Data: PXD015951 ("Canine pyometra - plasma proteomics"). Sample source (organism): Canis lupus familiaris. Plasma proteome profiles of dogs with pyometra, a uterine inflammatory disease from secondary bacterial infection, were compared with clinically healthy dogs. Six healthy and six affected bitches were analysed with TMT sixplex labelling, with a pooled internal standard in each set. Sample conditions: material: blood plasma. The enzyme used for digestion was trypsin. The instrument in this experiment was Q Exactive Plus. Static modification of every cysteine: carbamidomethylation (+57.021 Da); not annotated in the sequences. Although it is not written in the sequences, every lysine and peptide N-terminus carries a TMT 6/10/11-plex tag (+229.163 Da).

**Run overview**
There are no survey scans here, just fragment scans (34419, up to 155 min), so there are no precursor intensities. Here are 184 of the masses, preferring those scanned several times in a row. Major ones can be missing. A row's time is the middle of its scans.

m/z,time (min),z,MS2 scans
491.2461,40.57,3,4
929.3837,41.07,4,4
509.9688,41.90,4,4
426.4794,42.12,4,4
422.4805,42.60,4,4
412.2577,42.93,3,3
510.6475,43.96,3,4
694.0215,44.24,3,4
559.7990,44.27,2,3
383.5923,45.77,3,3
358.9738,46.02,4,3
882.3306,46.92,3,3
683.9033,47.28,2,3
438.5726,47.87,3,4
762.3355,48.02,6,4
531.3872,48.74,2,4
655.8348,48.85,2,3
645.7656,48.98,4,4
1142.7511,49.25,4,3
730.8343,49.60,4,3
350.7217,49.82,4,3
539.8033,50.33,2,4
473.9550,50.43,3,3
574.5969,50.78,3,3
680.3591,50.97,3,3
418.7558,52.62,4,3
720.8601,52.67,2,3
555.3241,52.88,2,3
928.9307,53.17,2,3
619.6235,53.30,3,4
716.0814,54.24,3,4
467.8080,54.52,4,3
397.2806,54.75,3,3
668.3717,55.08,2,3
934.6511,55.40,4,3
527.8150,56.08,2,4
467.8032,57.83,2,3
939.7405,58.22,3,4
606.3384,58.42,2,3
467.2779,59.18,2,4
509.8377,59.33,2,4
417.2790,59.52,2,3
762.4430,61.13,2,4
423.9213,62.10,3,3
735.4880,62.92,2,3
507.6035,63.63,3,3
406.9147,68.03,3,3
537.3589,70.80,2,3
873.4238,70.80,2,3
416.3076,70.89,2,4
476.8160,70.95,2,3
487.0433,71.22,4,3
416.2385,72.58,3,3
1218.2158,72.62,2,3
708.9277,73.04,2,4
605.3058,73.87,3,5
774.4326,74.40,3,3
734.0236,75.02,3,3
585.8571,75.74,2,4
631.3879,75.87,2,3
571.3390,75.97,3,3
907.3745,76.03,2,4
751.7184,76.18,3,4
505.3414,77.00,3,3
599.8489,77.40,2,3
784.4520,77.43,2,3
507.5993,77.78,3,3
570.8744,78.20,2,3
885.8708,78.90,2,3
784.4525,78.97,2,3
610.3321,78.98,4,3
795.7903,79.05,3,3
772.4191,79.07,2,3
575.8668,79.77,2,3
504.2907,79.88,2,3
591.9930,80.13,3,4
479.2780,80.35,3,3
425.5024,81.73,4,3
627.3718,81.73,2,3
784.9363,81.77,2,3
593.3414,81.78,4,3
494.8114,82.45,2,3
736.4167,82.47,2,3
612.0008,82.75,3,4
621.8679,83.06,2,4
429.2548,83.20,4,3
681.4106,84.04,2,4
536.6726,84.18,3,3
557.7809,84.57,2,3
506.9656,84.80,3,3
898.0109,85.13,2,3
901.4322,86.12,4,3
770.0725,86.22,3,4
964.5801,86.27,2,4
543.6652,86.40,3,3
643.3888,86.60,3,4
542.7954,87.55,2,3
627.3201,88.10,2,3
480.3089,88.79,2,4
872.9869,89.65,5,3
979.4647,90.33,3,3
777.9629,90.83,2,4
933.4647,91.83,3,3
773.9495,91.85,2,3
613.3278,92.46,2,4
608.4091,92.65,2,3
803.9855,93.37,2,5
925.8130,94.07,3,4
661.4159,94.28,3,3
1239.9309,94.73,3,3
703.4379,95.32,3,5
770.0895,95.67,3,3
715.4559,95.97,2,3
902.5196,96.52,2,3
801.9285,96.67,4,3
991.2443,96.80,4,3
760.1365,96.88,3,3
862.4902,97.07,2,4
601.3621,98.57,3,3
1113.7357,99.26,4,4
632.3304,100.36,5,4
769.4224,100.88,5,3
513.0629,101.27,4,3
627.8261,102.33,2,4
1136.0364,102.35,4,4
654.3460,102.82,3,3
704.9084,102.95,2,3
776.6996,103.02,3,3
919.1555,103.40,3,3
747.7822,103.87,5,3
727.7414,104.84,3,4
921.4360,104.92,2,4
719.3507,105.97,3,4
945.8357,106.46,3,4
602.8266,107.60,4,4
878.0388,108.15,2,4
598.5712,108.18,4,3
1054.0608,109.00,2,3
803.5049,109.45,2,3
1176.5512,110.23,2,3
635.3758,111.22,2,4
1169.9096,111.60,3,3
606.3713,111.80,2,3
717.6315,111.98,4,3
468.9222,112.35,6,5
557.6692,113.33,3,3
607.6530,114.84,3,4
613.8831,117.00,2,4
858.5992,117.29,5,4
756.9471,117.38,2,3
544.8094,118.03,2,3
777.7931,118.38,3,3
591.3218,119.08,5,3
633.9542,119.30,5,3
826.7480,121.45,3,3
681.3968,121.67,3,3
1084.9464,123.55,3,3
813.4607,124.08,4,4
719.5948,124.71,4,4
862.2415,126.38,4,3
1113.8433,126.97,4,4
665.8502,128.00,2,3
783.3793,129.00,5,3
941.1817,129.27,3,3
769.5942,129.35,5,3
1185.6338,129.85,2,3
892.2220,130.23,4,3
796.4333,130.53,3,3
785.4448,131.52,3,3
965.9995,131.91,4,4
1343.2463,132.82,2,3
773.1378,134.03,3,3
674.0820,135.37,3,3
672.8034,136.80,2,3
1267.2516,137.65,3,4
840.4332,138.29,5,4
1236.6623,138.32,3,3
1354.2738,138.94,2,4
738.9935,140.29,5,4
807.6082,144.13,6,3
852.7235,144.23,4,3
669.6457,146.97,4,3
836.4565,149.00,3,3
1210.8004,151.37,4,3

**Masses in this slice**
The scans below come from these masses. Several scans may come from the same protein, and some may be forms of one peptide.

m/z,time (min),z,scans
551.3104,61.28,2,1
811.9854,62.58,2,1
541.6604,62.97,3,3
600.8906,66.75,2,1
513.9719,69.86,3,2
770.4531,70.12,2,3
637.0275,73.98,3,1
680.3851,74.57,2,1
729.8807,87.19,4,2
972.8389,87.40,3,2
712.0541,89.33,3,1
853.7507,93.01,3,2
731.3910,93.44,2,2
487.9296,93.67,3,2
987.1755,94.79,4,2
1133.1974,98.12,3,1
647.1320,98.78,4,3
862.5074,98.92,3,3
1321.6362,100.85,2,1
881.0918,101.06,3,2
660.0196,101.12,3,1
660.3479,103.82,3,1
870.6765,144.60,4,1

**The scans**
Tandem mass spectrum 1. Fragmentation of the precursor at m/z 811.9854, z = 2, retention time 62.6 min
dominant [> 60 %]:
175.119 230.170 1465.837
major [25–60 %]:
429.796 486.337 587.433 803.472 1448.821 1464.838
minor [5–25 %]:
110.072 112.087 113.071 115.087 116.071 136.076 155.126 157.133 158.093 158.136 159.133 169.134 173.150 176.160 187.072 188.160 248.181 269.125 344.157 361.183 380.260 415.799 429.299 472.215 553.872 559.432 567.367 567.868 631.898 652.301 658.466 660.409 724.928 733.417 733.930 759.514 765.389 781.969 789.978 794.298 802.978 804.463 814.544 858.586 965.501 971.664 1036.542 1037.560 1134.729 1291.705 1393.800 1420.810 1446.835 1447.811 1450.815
Assigned peaks:
* 175.119 = y1
* 361.183 = y3
* 652.301 = y5
* 765.389 = y6
* 965.501 = y8
* 1036.542 = y9
* 587.433 = b1
* 658.466 = b2
* 759.514 = b3
* 858.586 = b4
* 971.664 = b5
* 486.337 = b5^2
* 1134.729 = b6
* 567.868 = b6^2
* 631.898 = b7^2
* 660.409 = b8^2
* 724.928 = b9^2
* 158.093 = y1-17
* 344.157 = y3-17
* 472.215 = y4-17
* 559.432 = a1
* 802.978 = prec-18^2
* 803.472 = prec-17^2
* 187.072 = int. GE
* 112.087 = R-17 immonium
* 136.076 = Y immonium
* 230.170 = tag ion
Top candidate: KATVLYQGER - confident, 99%
From: Beta-2-glycoprotein 1 (APOH, P33703)

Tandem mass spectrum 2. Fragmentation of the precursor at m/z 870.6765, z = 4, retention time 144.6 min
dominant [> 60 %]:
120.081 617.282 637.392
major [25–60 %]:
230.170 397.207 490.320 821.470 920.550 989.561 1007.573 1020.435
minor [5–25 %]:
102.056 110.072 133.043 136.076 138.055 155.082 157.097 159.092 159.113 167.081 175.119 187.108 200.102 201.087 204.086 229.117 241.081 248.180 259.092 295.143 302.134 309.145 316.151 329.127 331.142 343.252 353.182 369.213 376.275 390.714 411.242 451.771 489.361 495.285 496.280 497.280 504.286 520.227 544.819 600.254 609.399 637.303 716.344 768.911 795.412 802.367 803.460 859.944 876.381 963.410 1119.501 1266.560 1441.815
Assigned peaks:
* 175.119 = y1
* 520.227 = y4
* 617.282 = y5
* 309.145 = y5^2
* 716.344 = y6
* 876.381 = y7
* 963.410 = y8
* 1020.435 = y9
* 1119.501 = y10
* 1266.560 = y11
* 343.252 = b1
* 490.320 = b2
* 637.392 = b3
* 821.470 = b5
* 920.550 = b6
* 1007.573 = b7
* 600.254 = y5-17
* 803.460 = b5-18
* 989.561 = b7-18
* 609.399 = a3
* 157.097 = int. VG
* 159.113 = int. SV-28
* 187.108 = int. SV
* 200.102 = int. AQ
* 201.087 = int. EA
* 229.117 = int. VE
* 241.081 = int. EE-18
* 259.092 = int. EE
* 295.143 = int. FF
* 302.134 = int. EAT
* 316.151 = int. SVE
* 329.127 = int. PCA
* 331.142 = int. MAQ
* 102.056 = E immonium
* 120.081 = F immonium
* 133.043 = C(cam) immonium
* 230.170 = tag ion
Top candidate: IFFPSVSVEEATAEMAQFFVGSCVPCANR - confident, 99%
From: Transferrin-like domain-containing protein (LOC477072, A0A8I3QAD7)

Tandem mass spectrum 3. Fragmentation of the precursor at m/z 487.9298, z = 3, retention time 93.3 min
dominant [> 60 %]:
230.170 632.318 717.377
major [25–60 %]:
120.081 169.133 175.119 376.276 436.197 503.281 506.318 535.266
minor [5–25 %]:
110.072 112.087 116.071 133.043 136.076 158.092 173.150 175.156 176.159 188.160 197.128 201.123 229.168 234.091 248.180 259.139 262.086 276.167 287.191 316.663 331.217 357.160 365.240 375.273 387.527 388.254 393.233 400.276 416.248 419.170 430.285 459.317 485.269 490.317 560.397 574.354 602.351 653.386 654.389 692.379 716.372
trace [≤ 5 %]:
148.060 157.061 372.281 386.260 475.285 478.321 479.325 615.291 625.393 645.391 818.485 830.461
Assigned peaks:
* 175.119 = y1
* 276.167 = y2
* 436.197 = y3
* 535.266 = y4
* 632.318 = y5
* 316.663 = y5^2
* 416.248 = b1
* 503.281 = b2
* 602.351 = b3
* 717.377 = b4
* 830.461 = b5
* 158.092 = y1-17
* 259.139 = y2-17
* 419.170 = y3-17
* 615.291 = y5-17
* 485.269 = b2-18
* 388.254 = a1
* 475.285 = a2
* 574.354 = a3
* 169.133 = int. PV-28
* 197.128 = int. PV
* 234.091 = int. CT-28
* 262.086 = int. CT
* 357.160 = int. PVC
* 112.087 = R-17 immonium
* 133.043 = C(cam) immonium
* 230.170 = tag ion
Top candidate: WSVDLPVCTR - confident, 99%
From: Beta-2-glycoprotein 1 (APOH, P33703)

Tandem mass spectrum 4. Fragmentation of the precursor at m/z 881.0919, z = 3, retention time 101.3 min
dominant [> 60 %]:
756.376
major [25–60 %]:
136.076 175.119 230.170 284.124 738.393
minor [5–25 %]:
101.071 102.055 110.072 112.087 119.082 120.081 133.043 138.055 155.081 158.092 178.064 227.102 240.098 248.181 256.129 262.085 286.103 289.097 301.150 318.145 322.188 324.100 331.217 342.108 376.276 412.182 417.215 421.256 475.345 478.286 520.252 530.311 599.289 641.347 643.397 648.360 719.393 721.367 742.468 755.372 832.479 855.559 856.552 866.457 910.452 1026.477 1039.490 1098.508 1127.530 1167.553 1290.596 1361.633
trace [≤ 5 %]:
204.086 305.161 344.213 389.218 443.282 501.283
Assigned peaks:
* 175.119 = y1
* 322.188 = y2
* 421.256 = y3
* 738.393 = y6
* 866.457 = y7
* 1026.477 = y8
* 1127.530 = y9
* 1290.596 = y10
* 1361.633 = y11
* 331.217 = b1
* 478.286 = b2
* 641.347 = b3
* 756.376 = b4
* 910.452 = b6
* 1039.490 = b7
* 1167.553 = b8
* 158.092 = y1-17
* 305.161 = y2-17
* 721.367 = y6-17
* 155.081 = int. PG
* 262.085 = int. TC
* 284.124 = int. PGE
* 289.097 = int. CQ
* 318.145 = int. PGY
* 412.182 = int. PGEQ
* 417.215 = int. PGYV
* 101.071 = Q immonium
* 102.055 = E immonium
* 112.087 = R-17 immonium
* 120.081 = F immonium
* 133.043 = C(cam) immonium
* 136.076 = Y immonium
* 230.170 = tag ion
Top candidate: TFYDPGEQIAYTCQPGYVFR - confident, 99%
From: Beta-2-glycoprotein 1 (APOH, P33703)

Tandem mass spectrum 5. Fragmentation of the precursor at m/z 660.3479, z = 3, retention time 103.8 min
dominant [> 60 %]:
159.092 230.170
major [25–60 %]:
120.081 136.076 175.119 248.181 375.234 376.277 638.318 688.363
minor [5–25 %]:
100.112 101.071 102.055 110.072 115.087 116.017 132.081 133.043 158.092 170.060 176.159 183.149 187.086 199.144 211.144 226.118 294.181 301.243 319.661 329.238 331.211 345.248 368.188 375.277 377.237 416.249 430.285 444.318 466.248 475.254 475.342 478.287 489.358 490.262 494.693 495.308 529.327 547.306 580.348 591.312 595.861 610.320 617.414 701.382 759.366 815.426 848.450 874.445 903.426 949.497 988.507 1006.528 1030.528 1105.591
Assigned peaks:
* 175.119 = y1
* 375.234 = y3
* 490.262 = y4
* 591.312 = y5
* 688.363 = y6
* 874.445 = y7
* 1030.528 = y9
* 377.237 = b1
* 478.287 = b2
* 638.318 = b3
* 848.450 = b5
* 949.497 = b6
* 1006.528 = b7
* 1105.591 = b8
* 158.092 = y1-17
* 988.507 = b7-18
* 610.320 = a3
* 183.149 = int. PL-28
* 211.144 = int. PL
* 120.081 = F immonium
* 133.043 = C(cam) immonium
* 159.092 = W immonium
* 230.170 = tag ion
Top candidate: FTCPLTGVWPTN[Deamidated]TVR - confident, 99%
From: Beta-2-glycoprotein 1 (APOH, P33703)

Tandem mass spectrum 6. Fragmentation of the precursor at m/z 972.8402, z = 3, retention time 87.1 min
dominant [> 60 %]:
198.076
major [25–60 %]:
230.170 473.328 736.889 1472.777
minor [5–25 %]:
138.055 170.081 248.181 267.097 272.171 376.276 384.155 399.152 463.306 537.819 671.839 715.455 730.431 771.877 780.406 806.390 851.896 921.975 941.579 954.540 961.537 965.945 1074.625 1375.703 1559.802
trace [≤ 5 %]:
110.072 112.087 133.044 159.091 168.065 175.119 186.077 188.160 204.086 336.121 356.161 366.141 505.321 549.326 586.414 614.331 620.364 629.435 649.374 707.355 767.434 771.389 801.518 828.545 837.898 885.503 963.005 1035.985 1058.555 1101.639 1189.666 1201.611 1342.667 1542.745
Assigned peaks:
* 376.276 = y1
* 473.328 = y2
* 586.414 = y3
* 715.455 = y4
* 828.545 = y5
* 1101.639 = y8
* 614.331 = b6^2
* 1342.667 = b7
* 671.839 = b7^2
* 707.355 = b8^2
* 1542.745 = b9
* 771.877 = b9^2
* 851.896 = b10^2
* 965.945 = b12^2
* 730.431 = b2-17
* 1035.985 = b14-18^2
* 133.044 = C(cam) immonium
* 230.170 = tag ion
Top candidate: KCSYTEDAECIDGTIEIPK - confident, 99%
From: Beta-2-glycoprotein 1 (APOH, P33703)

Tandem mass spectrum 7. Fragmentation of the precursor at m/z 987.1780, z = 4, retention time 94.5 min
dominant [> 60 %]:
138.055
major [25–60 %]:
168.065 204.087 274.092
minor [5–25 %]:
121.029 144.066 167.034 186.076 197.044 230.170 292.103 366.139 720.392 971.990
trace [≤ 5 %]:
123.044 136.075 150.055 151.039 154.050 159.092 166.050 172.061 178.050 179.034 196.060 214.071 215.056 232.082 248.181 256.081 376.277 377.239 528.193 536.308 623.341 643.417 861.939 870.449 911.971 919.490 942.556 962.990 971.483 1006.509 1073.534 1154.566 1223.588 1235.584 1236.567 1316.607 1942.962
Assigned peaks:
* 376.277 = y1
* 536.308 = y2
* 623.341 = y3
* 720.392 = y4
* 919.490 = y6
* 377.239 = b1
* 138.055 = HexNAc fragment oxonium
* 144.066 = HexNAc fragment oxonium
* 168.065 = HexNAc-2H2O oxonium
* 186.076 = HexNAc-H2O oxonium
* 204.087 = HexNAc oxonium
* 274.092 = NeuAc-H2O oxonium
* 292.103 = NeuAc oxonium
* 366.139 = HexHexNAc oxonium
* 528.193 = Hex2HexNAc oxonium
* 870.449 = Y0^2
* 971.990 = Y1^2
* 1073.534 = Y2^2
* 1154.566 = Y3^2
* 1235.584 = Y4^2
* 1316.607 = Y5^2
* 1942.962 = Y1
* 159.092 = W immonium
* 230.170 = tag ion
Top candidate: FGN[Glycan:HexNAc4Hex5NeuAc2]WSAQPSCK with an M+1 precursor - fairly confident, 90%
From: Beta-2-glycoprotein 1 (APOH, P33703)

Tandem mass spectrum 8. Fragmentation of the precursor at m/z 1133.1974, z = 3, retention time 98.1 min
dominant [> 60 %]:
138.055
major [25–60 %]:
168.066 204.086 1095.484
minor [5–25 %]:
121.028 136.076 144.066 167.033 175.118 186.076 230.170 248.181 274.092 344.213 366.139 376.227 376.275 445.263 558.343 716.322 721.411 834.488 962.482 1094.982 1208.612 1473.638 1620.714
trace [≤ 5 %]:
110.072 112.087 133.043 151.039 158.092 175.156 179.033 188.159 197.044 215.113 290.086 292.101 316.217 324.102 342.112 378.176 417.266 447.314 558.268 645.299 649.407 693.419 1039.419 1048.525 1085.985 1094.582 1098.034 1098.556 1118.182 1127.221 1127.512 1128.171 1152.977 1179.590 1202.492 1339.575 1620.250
Assigned peaks: none
Top candidate: unidentified

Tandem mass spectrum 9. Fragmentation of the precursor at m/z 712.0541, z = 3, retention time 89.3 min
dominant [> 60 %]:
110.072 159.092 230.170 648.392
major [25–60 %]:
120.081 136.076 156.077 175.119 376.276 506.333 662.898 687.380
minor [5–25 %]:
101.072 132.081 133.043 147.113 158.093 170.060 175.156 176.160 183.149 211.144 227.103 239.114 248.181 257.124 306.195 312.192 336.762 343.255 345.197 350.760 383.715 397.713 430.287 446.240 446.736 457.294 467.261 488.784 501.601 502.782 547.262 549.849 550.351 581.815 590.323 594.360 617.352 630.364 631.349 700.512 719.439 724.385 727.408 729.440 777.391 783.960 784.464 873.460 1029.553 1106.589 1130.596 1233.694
Assigned peaks:
* 175.119 = y1
* 590.323 = y5
* 687.380 = y6
* 873.460 = y7
* 1029.553 = y9
* 1130.596 = y10
* 397.713 = b4^2
* 446.240 = b5^2
* 502.782 = b6^2
* 581.815 = b8^2
* 631.349 = b9^2
* 724.385 = b10^2
* 158.093 = y1-17
* 777.391 = b4-17
* 312.192 = int. PLT
* 120.081 = F immonium
* 133.043 = C(cam) immonium
* 159.092 = W immonium
* 230.170 = tag ion
Top candidate: RFTCPLTGVWPTNTVR - confident, 99%
From: Beta-2-glycoprotein 1 (APOH, P33703)

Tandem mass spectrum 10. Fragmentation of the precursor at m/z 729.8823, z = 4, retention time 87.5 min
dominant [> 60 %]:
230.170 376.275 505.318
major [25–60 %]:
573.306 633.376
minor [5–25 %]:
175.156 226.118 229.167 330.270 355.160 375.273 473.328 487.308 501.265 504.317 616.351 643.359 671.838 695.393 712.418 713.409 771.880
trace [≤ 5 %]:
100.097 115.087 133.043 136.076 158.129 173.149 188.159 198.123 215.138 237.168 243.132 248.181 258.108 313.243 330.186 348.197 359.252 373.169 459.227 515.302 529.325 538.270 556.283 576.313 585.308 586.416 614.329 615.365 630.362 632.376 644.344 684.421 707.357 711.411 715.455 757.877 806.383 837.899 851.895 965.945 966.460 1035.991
Same neutral mass as scan 6, at another charge and at about the same time. The peaks in common include scan 6's b8^2, b9^2, b10^2, b12^2, y1, y2, y3 and y4.
Assigned peaks:
* 376.275 = y1
* 473.328 = y2
* 237.168 = y2^2
* 586.416 = y3
* 715.455 = y4
* 614.329 = b6^2
* 671.838 = b7^2
* 707.357 = b8^2
* 771.880 = b9^2
* 851.895 = b10^2
* 965.945 = b12^2
* 359.252 = y1-17
* 133.043 = C(cam) immonium
* 136.076 = Y immonium
* 230.170 = tag ion
Top candidate: KCSYTEDAECIDGTIEIPK - confident, 99%
From: Beta-2-glycoprotein 1 (APOH, P33703)

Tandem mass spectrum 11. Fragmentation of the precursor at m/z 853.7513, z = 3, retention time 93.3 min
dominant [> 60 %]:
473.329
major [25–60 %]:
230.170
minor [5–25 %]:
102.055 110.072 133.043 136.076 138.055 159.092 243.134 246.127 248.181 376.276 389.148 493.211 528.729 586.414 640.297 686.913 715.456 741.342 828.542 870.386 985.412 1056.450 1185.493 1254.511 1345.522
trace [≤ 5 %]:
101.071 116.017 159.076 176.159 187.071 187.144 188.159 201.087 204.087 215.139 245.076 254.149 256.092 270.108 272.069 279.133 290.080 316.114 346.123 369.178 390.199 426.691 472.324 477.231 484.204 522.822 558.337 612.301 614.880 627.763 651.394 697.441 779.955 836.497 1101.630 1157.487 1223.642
Compared with scan 6, this peptide measures about 357.27 Da lighter. The peaks in common include that scan's y1, y2, y3, y4, y5 and y8. Moved by the same mass: scan 6's b7 to 985.412 (b6 here), b9 to 1185.493 (b8 here).
Assigned peaks:
* 376.276 = y1
* 473.329 = y2
* 586.414 = y3
* 715.456 = y4
* 828.542 = y5
* 1101.630 = y8
* 390.199 = b1
* 477.231 = b2
* 640.297 = b3
* 741.342 = b4
* 870.386 = b5
* 985.412 = b6
* 1056.450 = b7
* 1185.493 = b8
* 1345.522 = b9
* 697.441 = y4-18
* 612.301 = a3
* 159.076 = int. GT
* 187.071 = int. DA
* 187.144 = int. TI-28
* 201.087 = int. AE
* 215.139 = int. TI
* 243.134 = int. IE
* 245.076 = int. ED
* 272.069 = int. EC-18
* 290.080 = int. EC
* 316.114 = int. EDA
* 346.123 = int. TED
* 389.148 = int. CID
* 102.055 = E immonium
* 133.043 = C(cam) immonium
* 136.076 = Y immonium
* 230.170 = tag ion
Top candidate: CSYTEDAECIDGTIEIPK - confident, 99%
From: Beta-2-glycoprotein 1 (APOH, P33703)

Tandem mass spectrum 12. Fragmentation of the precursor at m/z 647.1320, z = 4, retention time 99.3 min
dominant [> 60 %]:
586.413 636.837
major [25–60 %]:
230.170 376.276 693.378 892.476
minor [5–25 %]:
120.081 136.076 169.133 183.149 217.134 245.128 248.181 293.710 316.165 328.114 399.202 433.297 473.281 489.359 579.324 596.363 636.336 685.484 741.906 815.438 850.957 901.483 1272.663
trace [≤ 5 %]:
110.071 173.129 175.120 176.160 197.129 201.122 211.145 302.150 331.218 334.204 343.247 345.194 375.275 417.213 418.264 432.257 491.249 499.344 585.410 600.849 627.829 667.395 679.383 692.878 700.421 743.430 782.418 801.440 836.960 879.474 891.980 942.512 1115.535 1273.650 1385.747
Assigned peaks:
* 376.276 = y1
* 489.359 = y2
* 586.413 = y3
* 293.710 = y3^2
* 685.484 = y4
* 343.247 = y4^2
* 331.218 = b1
* 491.249 = b2
* 473.281 = b4^2
* 579.324 = b6^2
* 1272.663 = b7
* 636.837 = b7^2
* 1385.747 = b8
* 693.378 = b8^2
* 741.906 = b9^2
* 815.438 = b10^2
* 850.957 = b11^2
* 901.483 = b12^2
* 627.829 = b7-18^2
* 892.476 = b12-18^2
* 169.133 = int. VP-28
* 173.129 = int. TV-28
* 183.149 = int. IP-28
* 197.129 = int. VP
* 201.122 = int. TV
* 211.145 = int. IP
* 217.134 = int. PF-28
* 245.128 = int. PF
* 316.165 = int. PFA
* 328.114 = int. PDD
* 417.213 = int. PFAT
* 667.395 = int. PKPD
* 120.081 = F immonium
* 230.170 = tag ion
Top candidate: TCPKPDDIPFATVVPLK - confident, 99%
From: Beta-2-glycoprotein 1 (APOH, P33703)

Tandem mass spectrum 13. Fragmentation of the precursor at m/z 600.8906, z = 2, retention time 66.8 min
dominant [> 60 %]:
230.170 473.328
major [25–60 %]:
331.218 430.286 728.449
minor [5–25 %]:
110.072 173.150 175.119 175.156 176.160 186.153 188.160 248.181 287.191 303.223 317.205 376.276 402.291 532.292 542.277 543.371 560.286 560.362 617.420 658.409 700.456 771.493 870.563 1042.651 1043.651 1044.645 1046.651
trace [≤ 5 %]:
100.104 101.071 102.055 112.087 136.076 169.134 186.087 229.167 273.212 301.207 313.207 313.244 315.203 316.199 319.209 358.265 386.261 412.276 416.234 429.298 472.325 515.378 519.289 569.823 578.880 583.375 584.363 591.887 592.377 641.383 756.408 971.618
Assigned peaks:
* 376.276 = y1
* 473.328 = y2
* 658.409 = y4
* 771.493 = y5
* 870.563 = y6
* 331.218 = b1
* 430.286 = b2
* 543.371 = b3
* 728.449 = b5
* 358.265 = y1-18
* 583.375 = y3-18
* 584.363 = y3-17
* 641.383 = y4-17
* 412.276 = b2-18
* 303.223 = a1
* 402.291 = a2
* 515.378 = a3
* 700.456 = a5
* 591.887 = prec-18^2
* 592.377 = prec-17^2
* 186.087 = int. GQ
* 101.071 = Q immonium
* 230.170 = tag ion
Top candidate: TVLGQPK - confident, 98%
From: Ig-like domain-containing protein (A0A8C0PFH0)

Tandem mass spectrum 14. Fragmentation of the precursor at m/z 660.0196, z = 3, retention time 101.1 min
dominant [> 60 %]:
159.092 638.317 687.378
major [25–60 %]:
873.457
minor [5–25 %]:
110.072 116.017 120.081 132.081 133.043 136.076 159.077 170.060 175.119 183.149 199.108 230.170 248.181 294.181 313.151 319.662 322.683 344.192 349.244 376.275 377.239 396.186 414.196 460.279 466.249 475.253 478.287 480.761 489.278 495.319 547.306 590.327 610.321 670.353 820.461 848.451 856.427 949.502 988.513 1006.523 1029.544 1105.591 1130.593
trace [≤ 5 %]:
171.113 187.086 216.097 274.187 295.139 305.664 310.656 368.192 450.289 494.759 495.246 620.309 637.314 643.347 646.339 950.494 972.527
Against scan 5, this peptide measures about 0.98 Da lighter. The peaks in common include that scan's b1, b2, b3, b5, b6, b7, b8 and y1. Shifted by that mass: scan 5's y4 to 489.278, y5 to 590.327, y6 to 687.378, y7 to 873.457, y9 to 1029.544.
Assigned peaks:
* 175.119 = y1
* 274.187 = y2
* 489.278 = y4
* 590.327 = y5
* 687.378 = y6
* 344.192 = y6^2
* 873.457 = y7
* 972.527 = y8
* 1029.544 = y9
* 1130.593 = y10
* 377.239 = b1
* 478.287 = b2
* 638.317 = b3
* 848.451 = b5
* 949.502 = b6
* 1006.523 = b7
* 1105.591 = b8
* 670.353 = y6-17
* 856.427 = y7-17
* 460.279 = b2-18
* 620.309 = b3-18
* 988.513 = b7-18
* 349.244 = a1
* 450.289 = a2
* 610.321 = a3
* 820.461 = a5
* 159.077 = int. TG
* 171.113 = int. PT-28
* 199.108 = int. PT
* 216.097 = int. TN
* 295.139 = int. PTN-18
* 313.151 = int. PTN
* 414.196 = int. PTNT
* 120.081 = F immonium
* 133.043 = C(cam) immonium
* 159.092 = W immonium
* 230.170 = tag ion
Top candidate: FTCPLTGVWPTNTVR - confident, 99%
From: Beta-2-glycoprotein 1 (APOH, P33703)

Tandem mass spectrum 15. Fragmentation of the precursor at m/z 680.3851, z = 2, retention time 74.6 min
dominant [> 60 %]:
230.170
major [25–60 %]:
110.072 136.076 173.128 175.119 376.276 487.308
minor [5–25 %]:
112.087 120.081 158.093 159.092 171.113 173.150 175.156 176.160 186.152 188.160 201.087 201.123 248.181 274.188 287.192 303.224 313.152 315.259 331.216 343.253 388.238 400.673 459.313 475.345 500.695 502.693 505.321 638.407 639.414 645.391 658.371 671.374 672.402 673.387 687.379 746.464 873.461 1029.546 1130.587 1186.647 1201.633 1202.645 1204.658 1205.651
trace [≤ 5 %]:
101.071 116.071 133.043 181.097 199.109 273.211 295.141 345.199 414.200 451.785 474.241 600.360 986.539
Compared with scan 14, this peptide measures about 618.28 Da lighter. The peaks in common include scan 14's y1, y2, y6, y7 and y9. Moved by the same mass: that scan's b6 to 331.216 (b1 here), b7 to 388.238 (b2 here), b8 to 487.308 (b3 here).
Assigned peaks:
* 175.119 = y1
* 274.188 = y2
* 687.379 = y6
* 873.461 = y7
* 1029.546 = y9
* 331.216 = b1
* 388.238 = b2
* 487.308 = b3
* 673.387 = b4
* 158.093 = y1-17
* 303.224 = a1
* 459.313 = a3
* 645.391 = a4
* 671.374 = prec-18^2
* 295.141 = int. PTN-18
* 313.152 = int. PTN
* 414.200 = int. PTNT
* 112.087 = R-17 immonium
* 159.092 = W immonium
* 230.170 = tag ion
Top candidate: TGVWPTNTVR - confident, 99%
From: Beta-2-glycoprotein 1 (APOH, P33703)

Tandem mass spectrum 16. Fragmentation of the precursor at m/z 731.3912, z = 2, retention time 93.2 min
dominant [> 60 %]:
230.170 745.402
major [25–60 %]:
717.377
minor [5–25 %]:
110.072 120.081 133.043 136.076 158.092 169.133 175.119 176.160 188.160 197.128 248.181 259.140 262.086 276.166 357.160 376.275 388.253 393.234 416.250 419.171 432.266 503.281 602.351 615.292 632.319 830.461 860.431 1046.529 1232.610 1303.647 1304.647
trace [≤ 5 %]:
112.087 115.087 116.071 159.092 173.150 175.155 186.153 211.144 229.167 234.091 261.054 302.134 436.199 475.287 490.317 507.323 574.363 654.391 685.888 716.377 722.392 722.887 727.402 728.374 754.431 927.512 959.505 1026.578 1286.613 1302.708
Same neutral mass as scan 3, in a different charge state and at about the same time. Shared peaks include that scan's b2, b3, b4, b5, y1, y2, y3 and y5.
Assigned peaks:
* 175.119 = y1
* 276.166 = y2
* 436.199 = y3
* 632.319 = y5
* 745.402 = y6
* 860.431 = y7
* 959.505 = y8
* 1046.529 = y9
* 416.250 = b1
* 503.281 = b2
* 602.351 = b3
* 717.377 = b4
* 830.461 = b5
* 927.512 = b6
* 1026.578 = b7
* 158.092 = y1-17
* 259.140 = y2-17
* 419.171 = y3-17
* 615.292 = y5-17
* 728.374 = y6-17
* 388.253 = a1
* 475.287 = a2
* 169.133 = int. PV-28
* 197.128 = int. PV
* 211.144 = int. LP
* 234.091 = int. CT-28
* 262.086 = int. CT
* 302.134 = int. SVD
* 357.160 = int. PVC
* 112.087 = R-17 immonium
* 133.043 = C(cam) immonium
* 159.092 = W immonium
* 230.170 = tag ion
Top candidate: WSVDLPVCTR - confident, 99%
From: Beta-2-glycoprotein 1 (APOH, P33703)

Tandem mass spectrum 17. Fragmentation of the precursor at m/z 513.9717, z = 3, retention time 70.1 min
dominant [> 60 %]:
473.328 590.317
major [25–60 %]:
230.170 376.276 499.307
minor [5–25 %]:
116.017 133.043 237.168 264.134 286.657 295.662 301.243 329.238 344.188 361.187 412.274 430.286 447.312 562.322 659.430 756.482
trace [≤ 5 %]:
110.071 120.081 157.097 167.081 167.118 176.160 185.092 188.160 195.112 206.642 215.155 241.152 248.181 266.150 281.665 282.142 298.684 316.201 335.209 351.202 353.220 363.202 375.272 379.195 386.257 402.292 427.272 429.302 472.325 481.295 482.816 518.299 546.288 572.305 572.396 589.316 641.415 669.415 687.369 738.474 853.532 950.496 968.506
Assigned peaks:
* 376.276 = y1
* 473.328 = y2
* 237.168 = y2^2
* 572.396 = y3
* 659.430 = y4
* 756.482 = y5
* 853.532 = y6
* 427.272 = y6^2
* 329.238 = b1
* 430.286 = b2
* 590.317 = b3
* 687.369 = b4
* 968.506 = b7
* 641.415 = y4-18
* 738.474 = y5-18
* 412.274 = b2-18
* 572.305 = b3-18
* 950.496 = b7-18
* 301.243 = a1
* 402.292 = a2
* 562.322 = a3
* 157.097 = int. PS-28
* 167.081 = int. PS-18
* 167.118 = int. PP-28
* 185.092 = int. PS
* 195.112 = int. PP
* 379.195 = int. PPPS
* 133.043 = C(cam) immonium
* 230.170 = tag ion
Top candidate: VTCPPPSVPK - confident, 99%
From: Beta-2-glycoprotein 1 (APOH, P33703)

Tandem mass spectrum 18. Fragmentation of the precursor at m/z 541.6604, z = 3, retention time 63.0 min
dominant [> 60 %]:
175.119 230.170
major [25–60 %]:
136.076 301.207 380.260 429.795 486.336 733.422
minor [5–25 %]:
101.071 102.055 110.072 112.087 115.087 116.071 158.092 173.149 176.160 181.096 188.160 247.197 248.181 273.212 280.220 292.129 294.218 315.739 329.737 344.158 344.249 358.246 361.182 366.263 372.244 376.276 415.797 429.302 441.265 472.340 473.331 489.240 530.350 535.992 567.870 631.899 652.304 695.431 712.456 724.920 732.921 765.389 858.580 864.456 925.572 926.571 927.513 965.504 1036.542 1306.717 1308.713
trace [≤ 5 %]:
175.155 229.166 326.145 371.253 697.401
The same neutral mass as scan 1, in a different charge state and at about the same time. The peaks in common include scan 1's b6^2, b7^2, y1, y3, y5, y6, y8 and y9.
Assigned peaks:
* 175.119 = y1
* 361.182 = y3
* 181.096 = y3^2
* 489.240 = y4
* 652.304 = y5
* 765.389 = y6
* 864.456 = y7
* 965.504 = y8
* 1036.542 = y9
* 294.218 = b1^2
* 329.737 = b2^2
* 380.260 = b3^2
* 858.580 = b4
* 429.795 = b4^2
* 486.336 = b5^2
* 567.870 = b6^2
* 631.899 = b7^2
* 158.092 = y1-17
* 344.158 = y3-17
* 371.253 = b3-18^2
* 101.071 = Q immonium
* 102.055 = E immonium
* 112.087 = R-17 immonium
* 136.076 = Y immonium
* 230.170 = tag ion
Top candidate: KATVLYQGER - confident, 99%
From: Beta-2-glycoprotein 1 (APOH, P33703)

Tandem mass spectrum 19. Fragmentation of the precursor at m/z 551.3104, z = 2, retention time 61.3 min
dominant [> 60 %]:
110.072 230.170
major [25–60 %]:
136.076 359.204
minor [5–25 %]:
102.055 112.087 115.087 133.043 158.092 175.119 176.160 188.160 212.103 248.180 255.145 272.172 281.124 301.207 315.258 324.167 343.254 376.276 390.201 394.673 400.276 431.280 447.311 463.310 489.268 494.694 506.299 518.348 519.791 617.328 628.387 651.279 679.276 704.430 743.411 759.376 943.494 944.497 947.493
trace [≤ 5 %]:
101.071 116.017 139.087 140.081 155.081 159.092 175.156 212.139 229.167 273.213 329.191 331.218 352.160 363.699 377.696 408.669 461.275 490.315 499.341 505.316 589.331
Assigned peaks:
* 175.119 = y1
* 272.172 = y2
* 359.204 = y3
* 343.254 = b1
* 400.276 = b2
* 499.341 = b3
* 628.387 = b4
* 743.411 = b5
* 158.092 = y1-17
* 255.145 = y2-17
* 315.258 = a1
* 102.055 = E immonium
* 112.087 = R-17 immonium
* 230.170 = tag ion
Top candidate: IGVEDSPR - confident, 99%
From: Transferrin-like domain-containing protein (LOC477072, A0A8I3QAD7)

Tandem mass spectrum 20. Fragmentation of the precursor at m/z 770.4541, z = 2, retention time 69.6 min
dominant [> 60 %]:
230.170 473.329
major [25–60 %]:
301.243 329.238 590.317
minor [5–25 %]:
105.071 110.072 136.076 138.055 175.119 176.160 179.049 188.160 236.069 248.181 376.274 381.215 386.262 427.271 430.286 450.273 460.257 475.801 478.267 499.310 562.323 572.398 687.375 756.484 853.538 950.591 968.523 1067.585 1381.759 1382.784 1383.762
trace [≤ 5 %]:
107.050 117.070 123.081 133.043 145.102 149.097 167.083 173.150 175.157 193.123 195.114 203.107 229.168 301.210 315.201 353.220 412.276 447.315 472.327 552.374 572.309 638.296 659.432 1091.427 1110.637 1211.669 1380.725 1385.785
Same neutral mass as scan 17, in a different charge state. Shared peaks include that scan's b7, y1, y2, y3, y4, y5, y6 and y6^2.
Assigned peaks:
* 376.274 = y1
* 473.329 = y2
* 572.398 = y3
* 659.432 = y4
* 756.484 = y5
* 853.538 = y6
* 427.271 = y6^2
* 950.591 = y7
* 475.801 = y7^2
* 1110.637 = y8
* 1211.669 = y9
* 329.238 = b1
* 430.286 = b2
* 590.317 = b3
* 687.375 = b4
* 968.523 = b7
* 1067.585 = b8
* 412.276 = b2-18
* 572.309 = b3-18
* 301.243 = a1
* 562.323 = a3
* 195.114 = int. PP
* 381.215 = int. PPSV
* 478.267 = int. PPPSV
* 133.043 = C(cam) immonium
* 230.170 = tag ion
Top candidate: VTCPPPSVPK - confident, 99%
From: Beta-2-glycoprotein 1 (APOH, P33703)

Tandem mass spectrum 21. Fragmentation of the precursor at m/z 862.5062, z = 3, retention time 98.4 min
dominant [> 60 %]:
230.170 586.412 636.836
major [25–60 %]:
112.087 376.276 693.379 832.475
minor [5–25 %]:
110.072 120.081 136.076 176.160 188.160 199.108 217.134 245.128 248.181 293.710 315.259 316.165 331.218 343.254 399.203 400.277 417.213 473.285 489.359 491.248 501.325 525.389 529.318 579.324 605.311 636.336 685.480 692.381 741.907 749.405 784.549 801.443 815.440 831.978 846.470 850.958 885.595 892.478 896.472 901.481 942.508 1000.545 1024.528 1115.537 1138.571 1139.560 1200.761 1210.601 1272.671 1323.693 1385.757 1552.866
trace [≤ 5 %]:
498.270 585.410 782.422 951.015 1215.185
The same neutral mass as scan 12, in a different charge state. Recurring here: scan 12's b10^2, b11^2, b12^2, y1, y2, y3, y3^2 and y4.
Assigned peaks:
* 376.276 = y1
* 489.359 = y2
* 586.412 = y3
* 293.710 = y3^2
* 685.480 = y4
* 784.549 = y5
* 885.595 = y6
* 1200.761 = y9
* 331.218 = b1
* 491.248 = b2
* 473.285 = b4^2
* 579.324 = b6^2
* 1272.671 = b7
* 636.836 = b7^2
* 1385.757 = b8
* 693.379 = b8^2
* 741.907 = b9^2
* 815.440 = b10^2
* 850.958 = b11^2
* 901.481 = b12^2
* 951.015 = b13^2
* 1000.545 = b14^2
* 892.478 = b12-18^2
* 942.508 = b13-17^2
* 217.134 = int. PF-28
* 245.128 = int. PF
* 316.165 = int. PFA
* 417.213 = int. PFAT
* 782.422 = int. PKPDD
* 120.081 = F immonium
* 230.170 = tag ion
Top candidate: TCPKPDDIPFATVVPLK - confident, 99%
From: Beta-2-glycoprotein 1 (APOH, P33703)

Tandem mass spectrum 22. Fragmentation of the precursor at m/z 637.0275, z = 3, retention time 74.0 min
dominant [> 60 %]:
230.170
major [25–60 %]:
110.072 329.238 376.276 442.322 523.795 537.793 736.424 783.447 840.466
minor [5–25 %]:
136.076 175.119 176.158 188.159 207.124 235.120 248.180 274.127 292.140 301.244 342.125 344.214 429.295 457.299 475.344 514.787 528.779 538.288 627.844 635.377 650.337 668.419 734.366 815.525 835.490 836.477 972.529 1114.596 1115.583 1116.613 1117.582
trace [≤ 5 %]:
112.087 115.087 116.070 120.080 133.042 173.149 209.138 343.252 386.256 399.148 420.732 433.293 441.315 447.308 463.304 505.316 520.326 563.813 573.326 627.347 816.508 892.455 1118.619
Assigned peaks:
* 376.276 = y1
* 475.344 = y2
* 635.377 = y3
* 736.424 = y4
* 835.490 = y5
* 563.813 = y8^2
* 329.238 = b1
* 442.322 = b2
* 668.419 = b4
* 783.447 = b5
* 840.466 = b6
* 537.793 = b8^2
* 301.244 = a1
* 207.124 = int. PH-28
* 235.120 = int. PH
* 292.140 = int. GPH
* 399.148 = int. PEDG
* 110.072 = H immonium
* 133.042 = C(cam) immonium
* 230.170 = tag ion
Top candidate: VLPEDGPHVTCVK - confident, 99%
From: Transferrin-like domain-containing protein (LOC477072, A0A8I3QAD7)

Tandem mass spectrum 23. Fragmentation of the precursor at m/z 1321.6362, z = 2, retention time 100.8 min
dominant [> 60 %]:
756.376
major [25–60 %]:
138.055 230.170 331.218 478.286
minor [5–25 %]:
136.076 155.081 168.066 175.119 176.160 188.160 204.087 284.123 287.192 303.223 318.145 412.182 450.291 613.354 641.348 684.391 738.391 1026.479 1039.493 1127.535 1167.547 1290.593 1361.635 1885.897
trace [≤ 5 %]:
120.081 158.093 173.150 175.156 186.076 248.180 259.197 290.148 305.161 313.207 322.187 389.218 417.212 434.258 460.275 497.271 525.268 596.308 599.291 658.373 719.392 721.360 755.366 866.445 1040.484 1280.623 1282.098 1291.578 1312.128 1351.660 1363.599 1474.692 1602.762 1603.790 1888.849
Assigned peaks:
* 175.119 = y1
* 322.187 = y2
* 738.391 = y6
* 866.445 = y7
* 1026.479 = y8
* 1127.535 = y9
* 1290.593 = y10
* 1361.635 = y11
* 1602.762 = y13
* 1885.897 = y16
* 331.218 = b1
* 478.286 = b2
* 641.348 = b3
* 756.376 = b4
* 1039.493 = b7
* 1167.547 = b8
* 1280.623 = b9
* 1351.660 = b10
* 158.093 = y1-17
* 305.161 = y2-17
* 721.360 = y6-17
* 460.275 = b2-18
* 303.223 = a1
* 450.291 = a2
* 613.354 = a3
* 1312.128 = prec-18^2
* 155.081 = int. PG
* 284.123 = int. PGE
* 318.145 = int. PGY
* 412.182 = int. PGEQ
* 417.212 = int. PGYV
* 525.268 = int. PGEQI
* 596.308 = int. PGEQIA
* 120.081 = F immonium
* 136.076 = Y immonium
* 230.170 = tag ion
Top candidate: TFYDPGEQIAYTCQPGYVFR with an M+1 precursor - confident, 99%
From: Beta-2-glycoprotein 1 (APOH, P33703)

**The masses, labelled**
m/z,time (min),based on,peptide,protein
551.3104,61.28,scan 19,IGVEDSPR,Transferrin-like domain-containing protein (A0A8I3QAD7)
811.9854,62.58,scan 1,KATVLYQGER,APOH
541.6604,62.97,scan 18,KATVLYQGER,APOH
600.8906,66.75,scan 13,TVLGQPK,Ig-like domain-containing protein (A0A8C0PFH0)
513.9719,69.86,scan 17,VTCPPPSVPK,APOH
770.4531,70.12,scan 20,VTCPPPSVPK,APOH
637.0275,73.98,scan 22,VLPEDGPHVTCVK,Transferrin-like domain-containing protein (A0A8I3QAD7)
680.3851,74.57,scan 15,TGVWPTNTVR,APOH
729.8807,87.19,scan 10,KCSYTEDAECIDGTIEIPK,APOH
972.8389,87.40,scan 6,KCSYTEDAECIDGTIEIPK,APOH
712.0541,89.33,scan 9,RFTCPLTGVWPTNTVR,APOH
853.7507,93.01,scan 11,CSYTEDAECIDGTIEIPK,APOH
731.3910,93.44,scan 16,WSVDLPVCTR,APOH
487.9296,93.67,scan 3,WSVDLPVCTR,APOH
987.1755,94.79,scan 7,FGN[Glycan:HexNAc4Hex5NeuAc2]WSAQPSCK with an M+1 precursor,APOH
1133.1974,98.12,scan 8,not assigned,-
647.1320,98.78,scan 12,TCPKPDDIPFATVVPLK,APOH
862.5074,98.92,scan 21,TCPKPDDIPFATVVPLK,APOH
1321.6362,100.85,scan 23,TFYDPGEQIAYTCQPGYVFR with an M+1 precursor,APOH
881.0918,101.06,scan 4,TFYDPGEQIAYTCQPGYVFR,APOH
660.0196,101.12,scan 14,FTCPLTGVWPTNTVR,APOH
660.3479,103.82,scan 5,FTCPLTGVWPTN[Deamidated]TVR,APOH
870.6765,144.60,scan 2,IFFPSVSVEEATAEMAQFFVGSCVPCANR,Transferrin-like domain-containing protein (A0A8I3QAD7)

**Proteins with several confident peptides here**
- Scans 1, 3, 4, 5, 6, 7, 9, 10, 11, 12, 14, 15, 16, 17, 18, 20, 21 and 23: 11 peptides of Beta-2-glycoprotein 1 (APOH, P33703). These scans cover residues 22-58, 63-78, 130-149, 251-261, 270-279 and 306-324 of its 345 residues.
- Scans 2, 19 and 22: 3 peptides of Transferrin-like domain-containing protein (LOC477072, A0A8I3QAD7). These scans cover residues 49-61, 154-182 and 351-358 of its 700 residues.